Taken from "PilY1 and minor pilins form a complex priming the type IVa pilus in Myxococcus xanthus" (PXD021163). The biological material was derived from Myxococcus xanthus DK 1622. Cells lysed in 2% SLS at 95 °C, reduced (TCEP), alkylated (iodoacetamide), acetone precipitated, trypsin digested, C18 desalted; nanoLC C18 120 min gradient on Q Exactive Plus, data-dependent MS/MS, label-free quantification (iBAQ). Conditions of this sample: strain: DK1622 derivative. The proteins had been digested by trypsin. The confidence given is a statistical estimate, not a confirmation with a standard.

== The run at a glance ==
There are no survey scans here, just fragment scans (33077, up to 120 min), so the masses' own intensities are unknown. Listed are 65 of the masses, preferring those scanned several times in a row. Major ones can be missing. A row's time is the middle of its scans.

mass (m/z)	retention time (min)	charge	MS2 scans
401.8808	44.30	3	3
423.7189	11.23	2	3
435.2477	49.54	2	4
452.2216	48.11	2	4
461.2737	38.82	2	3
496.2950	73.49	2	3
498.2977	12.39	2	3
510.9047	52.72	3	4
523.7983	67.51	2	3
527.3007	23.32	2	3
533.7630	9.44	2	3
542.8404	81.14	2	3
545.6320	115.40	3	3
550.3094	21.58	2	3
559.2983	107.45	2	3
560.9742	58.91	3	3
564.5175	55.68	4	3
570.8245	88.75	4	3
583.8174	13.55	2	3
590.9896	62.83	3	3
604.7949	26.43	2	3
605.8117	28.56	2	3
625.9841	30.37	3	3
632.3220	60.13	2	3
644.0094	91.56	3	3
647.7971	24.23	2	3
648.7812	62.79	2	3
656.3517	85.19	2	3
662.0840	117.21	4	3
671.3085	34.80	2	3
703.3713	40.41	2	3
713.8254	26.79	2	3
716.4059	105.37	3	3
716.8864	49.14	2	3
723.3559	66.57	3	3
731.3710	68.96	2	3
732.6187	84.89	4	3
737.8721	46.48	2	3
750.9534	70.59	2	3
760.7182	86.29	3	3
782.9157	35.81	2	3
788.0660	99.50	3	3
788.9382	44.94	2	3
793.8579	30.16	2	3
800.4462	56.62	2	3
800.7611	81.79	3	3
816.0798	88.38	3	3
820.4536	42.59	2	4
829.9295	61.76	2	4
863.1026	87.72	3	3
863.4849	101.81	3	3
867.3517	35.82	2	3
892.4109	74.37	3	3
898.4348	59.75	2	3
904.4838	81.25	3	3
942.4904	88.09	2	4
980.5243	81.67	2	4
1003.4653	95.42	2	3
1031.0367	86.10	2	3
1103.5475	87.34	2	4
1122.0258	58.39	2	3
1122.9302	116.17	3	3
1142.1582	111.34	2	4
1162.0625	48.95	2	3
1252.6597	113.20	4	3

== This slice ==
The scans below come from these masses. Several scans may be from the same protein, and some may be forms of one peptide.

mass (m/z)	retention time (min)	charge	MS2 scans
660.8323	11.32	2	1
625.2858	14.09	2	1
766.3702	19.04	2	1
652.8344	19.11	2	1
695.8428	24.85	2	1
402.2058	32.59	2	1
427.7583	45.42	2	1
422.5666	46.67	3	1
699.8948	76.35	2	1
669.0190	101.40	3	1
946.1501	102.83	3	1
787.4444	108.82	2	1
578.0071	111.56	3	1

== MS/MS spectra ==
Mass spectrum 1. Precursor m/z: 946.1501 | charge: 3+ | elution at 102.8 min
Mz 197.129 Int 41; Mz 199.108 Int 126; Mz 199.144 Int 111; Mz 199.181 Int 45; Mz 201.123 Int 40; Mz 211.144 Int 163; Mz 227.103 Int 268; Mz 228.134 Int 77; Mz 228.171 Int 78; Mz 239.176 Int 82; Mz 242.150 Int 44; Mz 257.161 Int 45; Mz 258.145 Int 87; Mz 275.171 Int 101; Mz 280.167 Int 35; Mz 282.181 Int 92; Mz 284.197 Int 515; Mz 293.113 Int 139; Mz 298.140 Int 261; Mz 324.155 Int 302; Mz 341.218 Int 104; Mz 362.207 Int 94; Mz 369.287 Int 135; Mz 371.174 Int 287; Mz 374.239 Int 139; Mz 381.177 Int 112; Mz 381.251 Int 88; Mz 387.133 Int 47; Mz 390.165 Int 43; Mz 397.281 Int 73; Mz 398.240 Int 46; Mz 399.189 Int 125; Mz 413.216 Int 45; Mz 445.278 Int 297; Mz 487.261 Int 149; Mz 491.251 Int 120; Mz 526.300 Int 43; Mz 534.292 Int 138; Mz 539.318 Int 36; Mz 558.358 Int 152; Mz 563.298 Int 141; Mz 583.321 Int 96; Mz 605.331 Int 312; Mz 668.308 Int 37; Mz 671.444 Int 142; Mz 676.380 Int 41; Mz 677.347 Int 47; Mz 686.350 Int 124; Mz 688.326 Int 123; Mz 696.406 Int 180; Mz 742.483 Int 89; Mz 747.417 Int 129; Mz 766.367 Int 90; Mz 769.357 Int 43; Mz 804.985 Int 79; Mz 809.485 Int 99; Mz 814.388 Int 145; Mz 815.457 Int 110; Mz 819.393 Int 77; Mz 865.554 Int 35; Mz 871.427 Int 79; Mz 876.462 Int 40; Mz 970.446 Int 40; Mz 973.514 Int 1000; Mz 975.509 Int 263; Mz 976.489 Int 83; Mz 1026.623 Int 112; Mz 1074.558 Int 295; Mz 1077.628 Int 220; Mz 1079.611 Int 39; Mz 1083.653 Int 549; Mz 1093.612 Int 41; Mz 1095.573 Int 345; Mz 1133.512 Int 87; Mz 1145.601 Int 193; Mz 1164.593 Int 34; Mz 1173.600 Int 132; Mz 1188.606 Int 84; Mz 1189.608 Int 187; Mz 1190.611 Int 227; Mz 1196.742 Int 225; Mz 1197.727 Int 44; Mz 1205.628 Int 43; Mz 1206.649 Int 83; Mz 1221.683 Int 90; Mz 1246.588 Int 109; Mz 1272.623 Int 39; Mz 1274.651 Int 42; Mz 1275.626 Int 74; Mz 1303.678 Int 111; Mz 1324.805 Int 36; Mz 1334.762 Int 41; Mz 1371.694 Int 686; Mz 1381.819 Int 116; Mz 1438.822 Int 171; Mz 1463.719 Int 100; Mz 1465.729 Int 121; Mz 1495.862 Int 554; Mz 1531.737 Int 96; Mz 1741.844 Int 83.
Fragment matches:
y5	563.298
y6	676.380
y7	747.417
y8	876.462
y9	973.514
y9++	487.261
y10	1074.558
y11	1145.601
y12	1274.651
y13	1371.694
y13++	686.350
y14	1531.737
y14++	766.367
y16	1741.844
y16++	871.427
y22++	1173.600
b2	199.144
b3	362.207
b4	491.251
b7	814.388
b10	1095.573
b13	1465.729
y13-H2O++	677.347
y22-H2O++	1164.593
int. SAV	258.145
int. PLA	282.181
int. PEA	298.140
int. EPP	324.155
int. PLC[Carbamidomethyl]	371.174
int. C[Carbamidomethyl]PE	387.133
int. YEP	390.165
int. PEAT	399.189
int. PPEPL	534.292
int. PPEPLA	605.331
int. PLC[Carbamidomethyl]PEA	668.308
Proposed sequence: VVYEPPEPLAPLC[Carbamidomethyl]PEATPEAISAVMR
Est. probability: 0.99
Competing matches: n/a
Apparently also in the isolation window: IGLIGGGQIGGNLALLAVQK (2+), giving y2 275.171, b3 284.197, y3 374.239, b4 397.281, y4 445.278, y5 558.358, y6 671.444, b8 696.406, y7 742.483, b9 809.485, y11 1083.653, y12 1196.742, y14 1381.819, y16 1495.862

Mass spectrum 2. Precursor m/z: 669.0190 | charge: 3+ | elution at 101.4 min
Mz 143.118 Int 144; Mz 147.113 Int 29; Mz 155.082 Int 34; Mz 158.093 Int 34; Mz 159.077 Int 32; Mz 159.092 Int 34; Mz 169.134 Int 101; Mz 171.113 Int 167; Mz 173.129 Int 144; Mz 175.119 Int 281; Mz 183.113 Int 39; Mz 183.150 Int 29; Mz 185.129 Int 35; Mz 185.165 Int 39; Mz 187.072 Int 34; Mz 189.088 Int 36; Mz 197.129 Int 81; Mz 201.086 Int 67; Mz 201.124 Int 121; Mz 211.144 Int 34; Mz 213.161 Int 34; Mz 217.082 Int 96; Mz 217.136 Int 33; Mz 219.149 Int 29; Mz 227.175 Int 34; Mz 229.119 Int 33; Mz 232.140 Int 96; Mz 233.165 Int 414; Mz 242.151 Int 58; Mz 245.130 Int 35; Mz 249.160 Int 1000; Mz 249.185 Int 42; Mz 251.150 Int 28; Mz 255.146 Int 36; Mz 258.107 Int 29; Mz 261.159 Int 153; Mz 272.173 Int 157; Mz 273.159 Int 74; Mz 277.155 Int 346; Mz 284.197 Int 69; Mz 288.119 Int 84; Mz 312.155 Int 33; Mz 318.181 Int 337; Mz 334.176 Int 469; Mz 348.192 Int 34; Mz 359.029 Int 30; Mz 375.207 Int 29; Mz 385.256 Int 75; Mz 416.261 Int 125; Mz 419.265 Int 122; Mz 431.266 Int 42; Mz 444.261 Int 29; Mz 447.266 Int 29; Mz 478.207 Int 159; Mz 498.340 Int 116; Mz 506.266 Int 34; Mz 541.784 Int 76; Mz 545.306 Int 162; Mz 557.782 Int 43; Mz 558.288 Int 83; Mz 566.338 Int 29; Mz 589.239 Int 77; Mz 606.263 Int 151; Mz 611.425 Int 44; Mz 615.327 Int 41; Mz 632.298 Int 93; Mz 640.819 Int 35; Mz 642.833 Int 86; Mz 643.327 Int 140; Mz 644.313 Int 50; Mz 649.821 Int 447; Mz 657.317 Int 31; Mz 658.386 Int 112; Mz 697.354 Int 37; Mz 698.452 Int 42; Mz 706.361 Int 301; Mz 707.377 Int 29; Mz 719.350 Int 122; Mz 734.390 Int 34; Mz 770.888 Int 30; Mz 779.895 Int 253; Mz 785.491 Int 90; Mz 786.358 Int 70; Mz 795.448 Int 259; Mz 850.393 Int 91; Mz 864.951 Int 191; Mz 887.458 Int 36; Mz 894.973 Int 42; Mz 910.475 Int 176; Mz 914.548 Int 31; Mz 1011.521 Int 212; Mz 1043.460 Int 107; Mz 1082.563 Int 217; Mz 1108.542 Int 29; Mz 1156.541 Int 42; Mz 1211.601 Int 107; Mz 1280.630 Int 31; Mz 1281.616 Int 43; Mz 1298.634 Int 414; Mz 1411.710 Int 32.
Fragment matches:
y1	175.119
y2	232.140
y4	416.261
y5	545.306
y5++	273.159
y6	658.386
y7	795.448
y8	910.475
y9	1011.521
y9++	506.266
y10	1082.563
y10++	541.784
y11	1211.601
y12	1298.634
y12++	649.821
y13	1411.710
y13++	706.361
y14++	779.895
y16++	864.951
b2	277.155
b3	334.176
b16++	887.458
y1-NH3	158.093
y12-H2O	1280.630
y12-NH3	1281.616
y12-H2O++	640.819
y13-H2O++	697.354
y14-H2O++	770.888
a2	249.160
int. LG-CO	143.118
int. LG	171.113
int. IS-CO	173.129
int. IS-H2O	183.113
int. AL	185.129
int. SE-CO	189.088
int. EA	201.086
int. IS	201.124
int. SE	217.082
int. LF-CO	233.165
int. ALG	242.151
int. HL	251.150
int. LF	261.159
int. LGL	284.197
int. SEA	288.119
int. GLF	318.181
int. FIS	348.192
int. LGLF	431.266
Proposed sequence: YLGLFISEATDHLEALGR
Est. probability: 0.99
Competing matches: n/a

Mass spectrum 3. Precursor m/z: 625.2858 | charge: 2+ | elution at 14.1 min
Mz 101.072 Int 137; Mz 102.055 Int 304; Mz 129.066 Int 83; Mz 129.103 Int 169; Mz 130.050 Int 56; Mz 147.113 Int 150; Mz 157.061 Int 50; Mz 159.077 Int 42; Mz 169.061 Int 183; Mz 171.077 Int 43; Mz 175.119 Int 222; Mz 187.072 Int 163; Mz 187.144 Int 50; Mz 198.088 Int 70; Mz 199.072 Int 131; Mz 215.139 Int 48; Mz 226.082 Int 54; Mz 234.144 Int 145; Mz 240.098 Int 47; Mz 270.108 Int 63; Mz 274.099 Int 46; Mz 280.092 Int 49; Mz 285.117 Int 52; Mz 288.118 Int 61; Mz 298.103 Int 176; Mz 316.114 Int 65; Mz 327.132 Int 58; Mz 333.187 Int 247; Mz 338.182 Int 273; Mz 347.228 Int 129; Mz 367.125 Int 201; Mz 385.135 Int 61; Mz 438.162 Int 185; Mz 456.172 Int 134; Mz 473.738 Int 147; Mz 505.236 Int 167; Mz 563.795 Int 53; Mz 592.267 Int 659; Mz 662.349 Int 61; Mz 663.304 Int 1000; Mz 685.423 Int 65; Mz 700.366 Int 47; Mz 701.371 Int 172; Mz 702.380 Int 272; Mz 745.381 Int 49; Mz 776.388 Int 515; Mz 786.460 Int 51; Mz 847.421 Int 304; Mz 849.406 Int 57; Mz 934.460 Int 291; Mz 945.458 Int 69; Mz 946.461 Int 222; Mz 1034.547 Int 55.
Fragment matches:
y1	175.119
y3	333.187
y5	505.236
y6	592.267
y7	663.304
y8	776.388
y9	847.421
y10	934.460
b2	187.072
b3	316.114
b2-H2O	169.061
b3-H2O	298.103
b4-H2O	385.135
b5-H2O	456.172
a1	102.055
a2	159.077
a3	288.118
Proposed sequence: EGESALASGDASR
Est. probability: 0.99
Competing matches: n/a

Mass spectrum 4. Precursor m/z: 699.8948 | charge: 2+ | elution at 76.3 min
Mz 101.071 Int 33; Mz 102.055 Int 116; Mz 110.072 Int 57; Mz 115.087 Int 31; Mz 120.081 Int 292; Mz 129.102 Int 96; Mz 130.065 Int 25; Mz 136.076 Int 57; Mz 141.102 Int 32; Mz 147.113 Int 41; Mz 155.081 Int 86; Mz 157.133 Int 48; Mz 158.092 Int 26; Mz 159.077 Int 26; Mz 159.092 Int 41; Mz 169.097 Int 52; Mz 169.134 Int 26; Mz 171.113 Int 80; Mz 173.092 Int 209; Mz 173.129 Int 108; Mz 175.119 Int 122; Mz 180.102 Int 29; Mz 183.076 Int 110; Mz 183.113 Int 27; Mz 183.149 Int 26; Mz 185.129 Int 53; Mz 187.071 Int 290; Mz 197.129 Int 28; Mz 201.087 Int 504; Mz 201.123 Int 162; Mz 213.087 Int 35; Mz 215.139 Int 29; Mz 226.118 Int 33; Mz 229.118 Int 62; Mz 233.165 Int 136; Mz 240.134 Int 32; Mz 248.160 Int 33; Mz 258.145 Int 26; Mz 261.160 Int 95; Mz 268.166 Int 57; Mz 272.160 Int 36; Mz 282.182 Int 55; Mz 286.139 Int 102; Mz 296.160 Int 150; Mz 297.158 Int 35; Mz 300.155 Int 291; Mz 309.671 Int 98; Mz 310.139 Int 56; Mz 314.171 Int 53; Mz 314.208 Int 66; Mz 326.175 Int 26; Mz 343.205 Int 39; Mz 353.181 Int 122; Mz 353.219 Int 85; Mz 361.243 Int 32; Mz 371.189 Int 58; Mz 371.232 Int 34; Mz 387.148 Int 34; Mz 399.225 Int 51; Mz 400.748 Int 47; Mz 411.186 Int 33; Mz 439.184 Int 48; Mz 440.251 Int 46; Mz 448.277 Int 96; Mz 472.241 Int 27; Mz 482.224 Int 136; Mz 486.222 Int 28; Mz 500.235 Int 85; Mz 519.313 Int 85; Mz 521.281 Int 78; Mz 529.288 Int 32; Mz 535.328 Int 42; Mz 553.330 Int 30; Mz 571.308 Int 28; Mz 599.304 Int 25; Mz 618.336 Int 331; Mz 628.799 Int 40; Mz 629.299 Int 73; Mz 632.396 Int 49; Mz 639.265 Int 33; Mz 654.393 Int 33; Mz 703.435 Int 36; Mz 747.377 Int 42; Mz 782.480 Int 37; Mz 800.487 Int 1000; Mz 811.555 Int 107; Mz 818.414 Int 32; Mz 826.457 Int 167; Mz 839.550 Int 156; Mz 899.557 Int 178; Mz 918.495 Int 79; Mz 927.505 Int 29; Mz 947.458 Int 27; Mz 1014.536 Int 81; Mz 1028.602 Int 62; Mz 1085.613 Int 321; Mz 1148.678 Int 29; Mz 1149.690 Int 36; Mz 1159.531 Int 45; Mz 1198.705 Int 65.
Fragment matches:
y1	147.113
y2	248.160
y3	361.243
y4	448.277
y5	519.313
y6	632.396
y7	703.435
y8	800.487
y8++	400.748
y9	899.557
y10	1028.602
y11	1085.613
y12	1198.705
b2	201.087
b3	314.171
b4	371.189
b5	500.235
b6	599.304
y1-H2O	129.102
y8-H2O	782.480
b2-H2O	183.076
b3-H2O	296.160
b4-H2O	353.181
b5-H2O	482.224
a1	102.055
a2	173.092
a5	472.241
a6	571.308
int. PA-CO	141.102
int. AL-CO	157.133
int. AS	159.077
int. PA	169.097
int. VP-CO	169.134
int. LG	171.113
int. SL-CO	173.129
int. SL-H2O	183.113
int. AL	185.129
int. GE	187.071
int. VP	197.129
int. SL	201.123
int. LT	215.139
int. EV	229.118
int. VPA	268.166
int. LAS	272.160
int. PAL	282.182
int. GEV	286.139
int. LGE	300.155
int. PALA	353.219
int. LGEV	399.225
int. PALAS	440.251
Proposed sequence: EALGEVPALASLTK
Est. probability: 0.99
Competing matches: n/a
Apparently also in the isolation window: FLLVRPIPPDEAEPGAAFR (3+), giving y1 175.119, b2 261.160, y5 521.281, y6 618.336, y7 747.377, y8 818.414, b7 839.550, y9 947.458, b10 1148.678, y11 1159.531

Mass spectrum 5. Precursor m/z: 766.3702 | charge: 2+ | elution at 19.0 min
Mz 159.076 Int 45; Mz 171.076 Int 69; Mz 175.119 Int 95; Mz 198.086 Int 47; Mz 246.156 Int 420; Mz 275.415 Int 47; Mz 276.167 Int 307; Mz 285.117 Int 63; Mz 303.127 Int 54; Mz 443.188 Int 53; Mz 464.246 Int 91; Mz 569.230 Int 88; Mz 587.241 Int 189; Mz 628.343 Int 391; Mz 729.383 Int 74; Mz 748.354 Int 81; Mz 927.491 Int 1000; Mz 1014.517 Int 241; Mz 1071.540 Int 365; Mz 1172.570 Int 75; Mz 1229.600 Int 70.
Fragment matches:
y1	175.119
y2	246.156
y6	628.343
y7	729.383
y9	927.491
y9++	464.246
y10	1014.517
y11	1071.540
y12	1172.570
y13	1229.600
b4	303.127
b3-H2O	198.086
b4-H2O	285.117
b6-H2O	443.188
b8-H2O	587.241
int. GT	159.076
Proposed sequence: GGTSGTGSPTTPVADAR
Est. probability: 0.99
Competing matches: n/a

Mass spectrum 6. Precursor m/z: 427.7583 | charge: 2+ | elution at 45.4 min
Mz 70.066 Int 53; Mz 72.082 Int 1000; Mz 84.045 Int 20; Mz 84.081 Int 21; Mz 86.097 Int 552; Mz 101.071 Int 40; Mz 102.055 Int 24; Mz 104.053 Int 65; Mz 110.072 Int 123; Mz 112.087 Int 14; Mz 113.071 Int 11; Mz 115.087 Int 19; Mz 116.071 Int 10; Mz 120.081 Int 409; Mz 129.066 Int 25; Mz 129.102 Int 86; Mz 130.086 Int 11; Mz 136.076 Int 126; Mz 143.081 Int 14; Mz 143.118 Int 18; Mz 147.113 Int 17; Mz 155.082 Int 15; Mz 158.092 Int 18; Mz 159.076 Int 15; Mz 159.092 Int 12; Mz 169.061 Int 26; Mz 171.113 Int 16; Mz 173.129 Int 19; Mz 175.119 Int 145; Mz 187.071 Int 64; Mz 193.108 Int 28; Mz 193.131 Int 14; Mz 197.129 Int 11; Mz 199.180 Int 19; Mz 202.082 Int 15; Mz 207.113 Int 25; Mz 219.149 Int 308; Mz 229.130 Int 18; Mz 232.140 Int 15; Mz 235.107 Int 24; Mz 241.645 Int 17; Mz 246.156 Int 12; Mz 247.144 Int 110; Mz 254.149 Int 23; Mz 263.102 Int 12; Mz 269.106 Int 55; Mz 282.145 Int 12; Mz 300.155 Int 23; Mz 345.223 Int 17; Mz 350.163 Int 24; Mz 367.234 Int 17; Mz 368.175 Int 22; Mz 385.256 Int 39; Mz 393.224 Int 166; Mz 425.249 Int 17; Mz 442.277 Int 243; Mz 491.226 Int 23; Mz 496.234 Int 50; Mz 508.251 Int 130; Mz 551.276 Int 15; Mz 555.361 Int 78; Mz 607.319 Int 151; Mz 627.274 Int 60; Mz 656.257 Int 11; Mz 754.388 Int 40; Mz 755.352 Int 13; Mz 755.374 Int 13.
Fragment matches:
y1	175.119
y3	385.256
y4	442.277
y5	555.361
b2	187.071
b3	300.155
y1-NH3	158.092
y4-NH3	425.249
b2-H2O	169.061
b3-H2O	282.145
a1	102.055
a2	159.076
imm. P	70.066
imm. E-H2O	84.045
imm. L/I	86.097
imm. R-NH3	112.087
Proposed sequence: EGLIGPIR
Est. probability: 0.99
Competing matches: n/a

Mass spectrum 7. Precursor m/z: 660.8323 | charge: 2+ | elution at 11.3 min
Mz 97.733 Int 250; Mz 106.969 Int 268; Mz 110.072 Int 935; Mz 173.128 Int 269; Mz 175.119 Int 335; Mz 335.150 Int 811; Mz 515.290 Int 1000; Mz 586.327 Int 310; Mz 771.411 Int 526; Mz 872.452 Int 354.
Fragment matches:
y1	175.119
y5	515.290
y6	586.327
y8	771.411
y9	872.452
a2	173.128
Proposed sequence: VTTM[Oxidation]TGQAPAATR
Est. probability: 0.90
Competing matches: n/a

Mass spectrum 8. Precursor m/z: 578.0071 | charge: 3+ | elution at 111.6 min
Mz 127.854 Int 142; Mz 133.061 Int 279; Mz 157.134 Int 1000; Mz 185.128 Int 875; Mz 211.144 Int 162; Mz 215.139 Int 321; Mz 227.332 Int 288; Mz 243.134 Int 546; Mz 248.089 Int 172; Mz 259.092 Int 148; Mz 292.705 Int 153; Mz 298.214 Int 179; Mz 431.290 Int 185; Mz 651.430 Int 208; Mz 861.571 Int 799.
Fragment matches:
y5	651.430
y7	861.571
y7++	431.290
b2	185.128
b3	298.214
a2	157.134
int. PL	211.144
int. LE-CO	215.139
int. LE	243.134
int. EE	259.092
Proposed sequence: AILEELSDPLLHLLR
Est. probability: 0.90
Competing matches: n/a

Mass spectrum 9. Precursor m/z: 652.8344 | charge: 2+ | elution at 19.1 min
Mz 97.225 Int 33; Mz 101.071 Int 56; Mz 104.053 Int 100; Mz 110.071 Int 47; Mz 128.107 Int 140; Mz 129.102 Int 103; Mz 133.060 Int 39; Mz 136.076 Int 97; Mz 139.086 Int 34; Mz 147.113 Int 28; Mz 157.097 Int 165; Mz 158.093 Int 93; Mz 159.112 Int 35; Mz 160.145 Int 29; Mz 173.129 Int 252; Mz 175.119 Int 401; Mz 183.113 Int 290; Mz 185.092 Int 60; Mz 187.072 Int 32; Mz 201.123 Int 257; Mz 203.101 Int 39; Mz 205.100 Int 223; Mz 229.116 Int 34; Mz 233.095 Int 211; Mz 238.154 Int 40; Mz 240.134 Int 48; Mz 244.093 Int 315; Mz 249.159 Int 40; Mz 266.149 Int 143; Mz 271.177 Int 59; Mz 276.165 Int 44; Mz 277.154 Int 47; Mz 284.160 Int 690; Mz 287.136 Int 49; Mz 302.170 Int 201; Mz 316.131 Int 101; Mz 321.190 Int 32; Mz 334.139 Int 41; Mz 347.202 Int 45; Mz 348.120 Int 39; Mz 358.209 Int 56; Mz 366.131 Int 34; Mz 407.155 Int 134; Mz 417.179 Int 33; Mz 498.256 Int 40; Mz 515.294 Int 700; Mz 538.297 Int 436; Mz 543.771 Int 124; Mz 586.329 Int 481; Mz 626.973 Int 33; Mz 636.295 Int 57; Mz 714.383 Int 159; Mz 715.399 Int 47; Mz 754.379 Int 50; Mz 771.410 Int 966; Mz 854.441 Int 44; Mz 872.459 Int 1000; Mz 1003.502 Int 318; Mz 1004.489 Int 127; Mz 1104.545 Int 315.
Compared with scan 7, the neutral mass is about 16.00 Da lighter. Shared peaks include scan 7's y1, y5, y6, y8 and y9.
Fragment matches:
y1	175.119
y2	276.165
y3	347.202
y5	515.294
y6	586.329
y7	714.383
y8	771.410
y9	872.459
y10	1003.502
y11	1104.545
b2	201.123
b3	302.170
y1-NH3	158.093
y8-NH3	754.379
y9-H2O	854.441
y11-H2O++	543.771
b2-H2O	183.113
b3-H2O	284.160
a2	173.129
int. TT-H2O	185.092
int. TT	203.101
int. TM-CO	205.100
int. TM	233.095
int. APA	240.134
int. TGQ	287.136
imm. Q	101.071
imm. M	104.053
Proposed sequence: VTTMTGQAPAATR
Est. probability: 0.99
Competing matches: n/a

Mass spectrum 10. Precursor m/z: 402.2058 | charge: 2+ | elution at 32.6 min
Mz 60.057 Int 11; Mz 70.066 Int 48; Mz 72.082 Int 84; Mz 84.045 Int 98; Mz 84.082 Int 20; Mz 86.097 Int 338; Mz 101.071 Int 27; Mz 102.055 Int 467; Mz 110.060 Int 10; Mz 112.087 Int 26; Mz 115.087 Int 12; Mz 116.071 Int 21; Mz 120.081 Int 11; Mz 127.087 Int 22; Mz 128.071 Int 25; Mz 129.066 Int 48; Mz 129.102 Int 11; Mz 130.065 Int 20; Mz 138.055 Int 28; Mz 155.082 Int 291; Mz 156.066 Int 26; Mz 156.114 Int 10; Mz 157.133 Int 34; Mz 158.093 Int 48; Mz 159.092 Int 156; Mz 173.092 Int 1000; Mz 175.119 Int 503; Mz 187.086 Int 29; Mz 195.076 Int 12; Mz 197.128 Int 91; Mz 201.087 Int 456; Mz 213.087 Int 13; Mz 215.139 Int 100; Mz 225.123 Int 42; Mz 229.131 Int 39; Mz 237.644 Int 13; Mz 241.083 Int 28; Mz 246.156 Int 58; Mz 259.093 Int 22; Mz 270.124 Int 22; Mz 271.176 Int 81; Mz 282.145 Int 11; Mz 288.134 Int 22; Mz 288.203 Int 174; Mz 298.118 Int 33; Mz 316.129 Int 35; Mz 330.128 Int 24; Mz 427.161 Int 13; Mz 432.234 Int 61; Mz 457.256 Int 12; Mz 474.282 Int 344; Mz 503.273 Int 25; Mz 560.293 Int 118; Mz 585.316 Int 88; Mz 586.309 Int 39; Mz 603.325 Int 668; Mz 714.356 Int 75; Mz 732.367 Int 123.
Fragment matches:
y1	175.119
y2	288.203
y6	603.325
y7	732.367
b2	201.087
y1-NH3	158.093
y2-NH3	271.176
y7-H2O	714.356
a2	173.092
imm. E-H2O	84.045
imm. L/I	86.097
imm. E	102.055
imm. R-NH3	112.087
Proposed sequence: AENGGSIR
Est. probability: 0.40
Competing matches: n/a

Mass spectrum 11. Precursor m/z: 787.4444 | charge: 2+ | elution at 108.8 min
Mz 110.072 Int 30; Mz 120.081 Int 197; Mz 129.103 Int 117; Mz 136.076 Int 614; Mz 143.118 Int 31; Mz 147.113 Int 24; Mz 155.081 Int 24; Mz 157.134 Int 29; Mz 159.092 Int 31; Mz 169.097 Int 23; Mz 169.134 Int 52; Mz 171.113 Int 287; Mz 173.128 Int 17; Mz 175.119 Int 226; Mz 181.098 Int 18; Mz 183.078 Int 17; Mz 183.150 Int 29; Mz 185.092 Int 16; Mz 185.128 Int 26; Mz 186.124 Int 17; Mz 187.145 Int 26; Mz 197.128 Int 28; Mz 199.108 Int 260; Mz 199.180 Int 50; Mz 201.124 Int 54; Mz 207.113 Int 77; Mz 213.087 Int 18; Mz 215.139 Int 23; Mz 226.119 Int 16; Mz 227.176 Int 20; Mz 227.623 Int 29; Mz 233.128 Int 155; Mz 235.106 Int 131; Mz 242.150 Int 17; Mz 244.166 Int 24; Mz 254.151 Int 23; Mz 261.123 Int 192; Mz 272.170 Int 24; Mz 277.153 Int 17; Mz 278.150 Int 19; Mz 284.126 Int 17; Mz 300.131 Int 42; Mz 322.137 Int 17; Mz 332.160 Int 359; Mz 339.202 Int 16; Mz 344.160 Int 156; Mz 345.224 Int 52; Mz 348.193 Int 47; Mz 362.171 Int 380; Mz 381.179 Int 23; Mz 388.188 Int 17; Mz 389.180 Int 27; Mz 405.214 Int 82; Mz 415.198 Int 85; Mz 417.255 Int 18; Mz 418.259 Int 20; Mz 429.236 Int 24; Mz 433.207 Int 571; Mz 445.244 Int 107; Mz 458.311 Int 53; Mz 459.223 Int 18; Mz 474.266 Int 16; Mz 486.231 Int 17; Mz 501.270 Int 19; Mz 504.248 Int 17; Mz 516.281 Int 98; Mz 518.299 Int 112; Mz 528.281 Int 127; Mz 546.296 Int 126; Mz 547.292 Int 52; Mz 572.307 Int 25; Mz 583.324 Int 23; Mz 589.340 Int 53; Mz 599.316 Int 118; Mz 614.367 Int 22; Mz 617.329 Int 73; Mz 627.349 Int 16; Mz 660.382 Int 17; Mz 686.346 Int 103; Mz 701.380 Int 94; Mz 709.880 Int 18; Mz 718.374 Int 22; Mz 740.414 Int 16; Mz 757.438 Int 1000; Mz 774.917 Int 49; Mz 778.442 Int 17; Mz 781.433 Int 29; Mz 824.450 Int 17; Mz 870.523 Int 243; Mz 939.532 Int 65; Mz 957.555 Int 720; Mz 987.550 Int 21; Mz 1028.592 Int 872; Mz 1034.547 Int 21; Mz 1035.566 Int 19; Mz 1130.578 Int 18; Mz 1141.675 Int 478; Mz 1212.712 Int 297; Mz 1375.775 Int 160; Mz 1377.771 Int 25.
Fragment matches:
y1	175.119
y3	345.224
y4	458.311
y6	660.382
y7	757.438
y8	870.523
y9	957.555
y10	1028.592
y11	1141.675
y12	1212.712
y13	1375.775
b2	199.108
b3	362.171
b4	433.207
b5	546.296
b6	617.329
y7-NH3	740.414
b2-H2O	181.098
b3-H2O	344.160
b4-H2O	415.198
b5-H2O	528.281
b6-H2O	599.316
b7-H2O	686.346
a2	171.113
a4	405.214
a5	518.299
p-H2O++	778.442
int. AL-CO	157.134
int. PA	169.097
int. SL-CO	173.128
int. AL	185.128
int. SL	201.124
int. YA-CO	207.113
int. PY-CO	233.128
int. YA	235.106
int. PY	261.123
int. PYA	332.160
int. YAL	348.193
int. PYAL	445.244
int. PYALA	516.281
int. PAMLGI	583.324
imm. Y	136.076
Proposed sequence: TPYALASLPAMLGIR
Est. probability: 0.99
Competing matches: n/a

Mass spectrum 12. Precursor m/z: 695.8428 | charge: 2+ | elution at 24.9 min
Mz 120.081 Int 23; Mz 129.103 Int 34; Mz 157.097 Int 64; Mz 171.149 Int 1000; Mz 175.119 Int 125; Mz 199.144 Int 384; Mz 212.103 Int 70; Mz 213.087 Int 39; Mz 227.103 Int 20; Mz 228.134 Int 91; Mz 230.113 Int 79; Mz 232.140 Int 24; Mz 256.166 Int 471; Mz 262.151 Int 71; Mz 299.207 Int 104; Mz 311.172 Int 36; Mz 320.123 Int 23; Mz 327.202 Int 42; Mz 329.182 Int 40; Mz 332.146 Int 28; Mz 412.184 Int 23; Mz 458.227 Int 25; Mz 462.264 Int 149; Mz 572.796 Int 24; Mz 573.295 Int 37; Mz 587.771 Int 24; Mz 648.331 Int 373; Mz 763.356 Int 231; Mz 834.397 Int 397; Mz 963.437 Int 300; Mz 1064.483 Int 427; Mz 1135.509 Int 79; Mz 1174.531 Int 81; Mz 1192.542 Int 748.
Fragment matches:
y1	175.119
y2	262.151
y4	462.264
y6	648.331
y7	763.356
y8	834.397
y9	963.437
y10	1064.483
y12	1192.542
b2	199.144
b3	256.166
b4	327.202
y5-H2O	573.295
y12-H2O	1174.531
y12-H2O++	587.771
a2	171.149
a4	299.207
int. VG-CO	129.103
int. VG	157.097
int. GAT-H2O	212.103
int. VGA	228.134
int. GAT	230.113
int. VGAT	329.182
Proposed sequence: VVGATEADGESLSR
Est. probability: 0.99
Competing matches: n/a

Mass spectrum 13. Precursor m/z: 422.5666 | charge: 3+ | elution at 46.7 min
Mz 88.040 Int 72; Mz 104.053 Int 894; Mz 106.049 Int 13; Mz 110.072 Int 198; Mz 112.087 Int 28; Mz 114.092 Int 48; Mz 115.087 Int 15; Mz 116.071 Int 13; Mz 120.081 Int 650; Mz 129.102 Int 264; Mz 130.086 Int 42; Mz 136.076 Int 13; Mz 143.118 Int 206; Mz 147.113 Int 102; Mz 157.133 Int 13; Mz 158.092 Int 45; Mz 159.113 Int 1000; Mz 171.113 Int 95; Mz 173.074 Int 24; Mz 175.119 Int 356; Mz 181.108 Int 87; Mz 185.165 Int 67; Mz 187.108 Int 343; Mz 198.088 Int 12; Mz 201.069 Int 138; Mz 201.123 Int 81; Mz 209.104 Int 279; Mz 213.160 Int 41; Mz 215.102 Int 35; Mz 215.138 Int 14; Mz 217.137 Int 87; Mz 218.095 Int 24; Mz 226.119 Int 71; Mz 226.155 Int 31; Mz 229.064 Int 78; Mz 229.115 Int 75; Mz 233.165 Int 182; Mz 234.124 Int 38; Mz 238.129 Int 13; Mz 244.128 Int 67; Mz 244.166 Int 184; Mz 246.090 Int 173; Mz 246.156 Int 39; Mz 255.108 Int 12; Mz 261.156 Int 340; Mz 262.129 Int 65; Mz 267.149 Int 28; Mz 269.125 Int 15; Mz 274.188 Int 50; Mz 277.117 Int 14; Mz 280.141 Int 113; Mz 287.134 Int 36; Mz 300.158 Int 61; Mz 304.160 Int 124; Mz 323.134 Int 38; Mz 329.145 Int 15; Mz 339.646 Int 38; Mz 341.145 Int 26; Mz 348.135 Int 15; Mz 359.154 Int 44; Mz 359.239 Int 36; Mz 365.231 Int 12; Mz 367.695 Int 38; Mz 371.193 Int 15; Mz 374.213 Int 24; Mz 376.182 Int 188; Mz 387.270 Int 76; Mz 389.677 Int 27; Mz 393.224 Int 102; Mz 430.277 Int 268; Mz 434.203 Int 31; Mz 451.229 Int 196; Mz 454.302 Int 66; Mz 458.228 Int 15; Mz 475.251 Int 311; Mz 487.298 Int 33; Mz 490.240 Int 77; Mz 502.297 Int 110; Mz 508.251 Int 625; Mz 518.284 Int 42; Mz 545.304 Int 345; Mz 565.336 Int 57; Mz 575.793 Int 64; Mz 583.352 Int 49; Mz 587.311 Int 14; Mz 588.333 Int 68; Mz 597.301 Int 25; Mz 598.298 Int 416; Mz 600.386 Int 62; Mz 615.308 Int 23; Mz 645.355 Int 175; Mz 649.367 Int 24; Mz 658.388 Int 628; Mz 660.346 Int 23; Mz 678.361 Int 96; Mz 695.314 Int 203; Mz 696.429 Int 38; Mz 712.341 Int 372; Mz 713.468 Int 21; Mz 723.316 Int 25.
Fragment matches:
y1	147.113
y2	261.156
y3	376.182
y4	475.251
y4++	238.129
y5	588.333
y6	645.355
b2	209.104
b3	280.141
b4	393.224
b5	508.251
b7	678.361
y1-H2O	129.102
y1-NH3	130.086
y2-NH3	244.128
y3-NH3	359.154
y4-NH3	458.228
b3-H2O	262.129
b5-H2O	490.240
b7-H2O	660.346
a2	181.108
a4	365.231
int. VDN	329.145
int. AALD	371.193
imm. D	88.040
imm. H	110.072
Proposed sequence: HAALDIGLVDNK
Est. probability: 0.99
Competing matches: n/a
Apparently also in the isolation window: SVLDAIAR (2+), giving y1 175.119, b2 187.108, y2 246.156, y3 359.239, y4 430.277, y5 545.304, y6 658.388

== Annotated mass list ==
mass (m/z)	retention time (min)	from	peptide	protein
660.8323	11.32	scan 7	VTTM[Oxidation]TGQAPAATR	difE
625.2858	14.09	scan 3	EGESALASGDASR	Serine/threonine protein kinase (Q1CZ59)
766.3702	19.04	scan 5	GGTSGTGSPTTPVADAR	Serine/threonine protein kinase (Q1CZ59)
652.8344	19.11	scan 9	VTTMTGQAPAATR	difE
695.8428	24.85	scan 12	VVGATEADGESLSR	difE
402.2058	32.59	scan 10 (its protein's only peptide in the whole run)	AENGGSIR (only a guess)	histidine kinase (Q1D551), if the peptide is right (rests on one peptide)
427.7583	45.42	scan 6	EGLIGPIR	Uncharacterized protein (Q1DAU2)
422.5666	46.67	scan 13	HAALDIGLVDNK	DUF3052 domain-containing protein (Q1D0P5)
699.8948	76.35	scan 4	EALGEVPALASLTK	Uncharacterized protein (Q1DAU2)
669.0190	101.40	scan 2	YLGLFISEATDHLEALGR	difE
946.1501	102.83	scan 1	VVYEPPEPLAPLC[Carbamidomethyl]PEATPEAISAVMR	Serine/threonine protein kinase (Q1CZ59)
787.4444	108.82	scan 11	TPYALASLPAMLGIR	DUF3052 domain-containing protein (Q1D0P5)
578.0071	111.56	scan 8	AILEELSDPLLHLLR	difE

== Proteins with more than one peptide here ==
- Scans 1, 3 and 5: 3 peptides of Serine/threonine protein kinase (MXAN_6183, Q1CZ59). These scans cover residues 241-266, 480-496 and 599-611 of its 671 residues.
- Scans 2, 7, 8, 9 and 12: 4 peptides of Chemotaxis protein CheA (difE, Q1CXR4). These scans cover residues 8-25, 124-136, 578-592 and 747-760 of its 857 residues.
- Scans 4 and 6: 2 peptides of Uncharacterized protein (MXAN_1996, Q1DAU2). These scans cover residues 138-151 and 231-238 of its 251 residues.
- Scans 11 and 13: 2 peptides of DUF3052 domain-containing protein (MXAN_5639, Q1D0P5). These scans cover residues 2-16 and 102-113 of its 147 residues.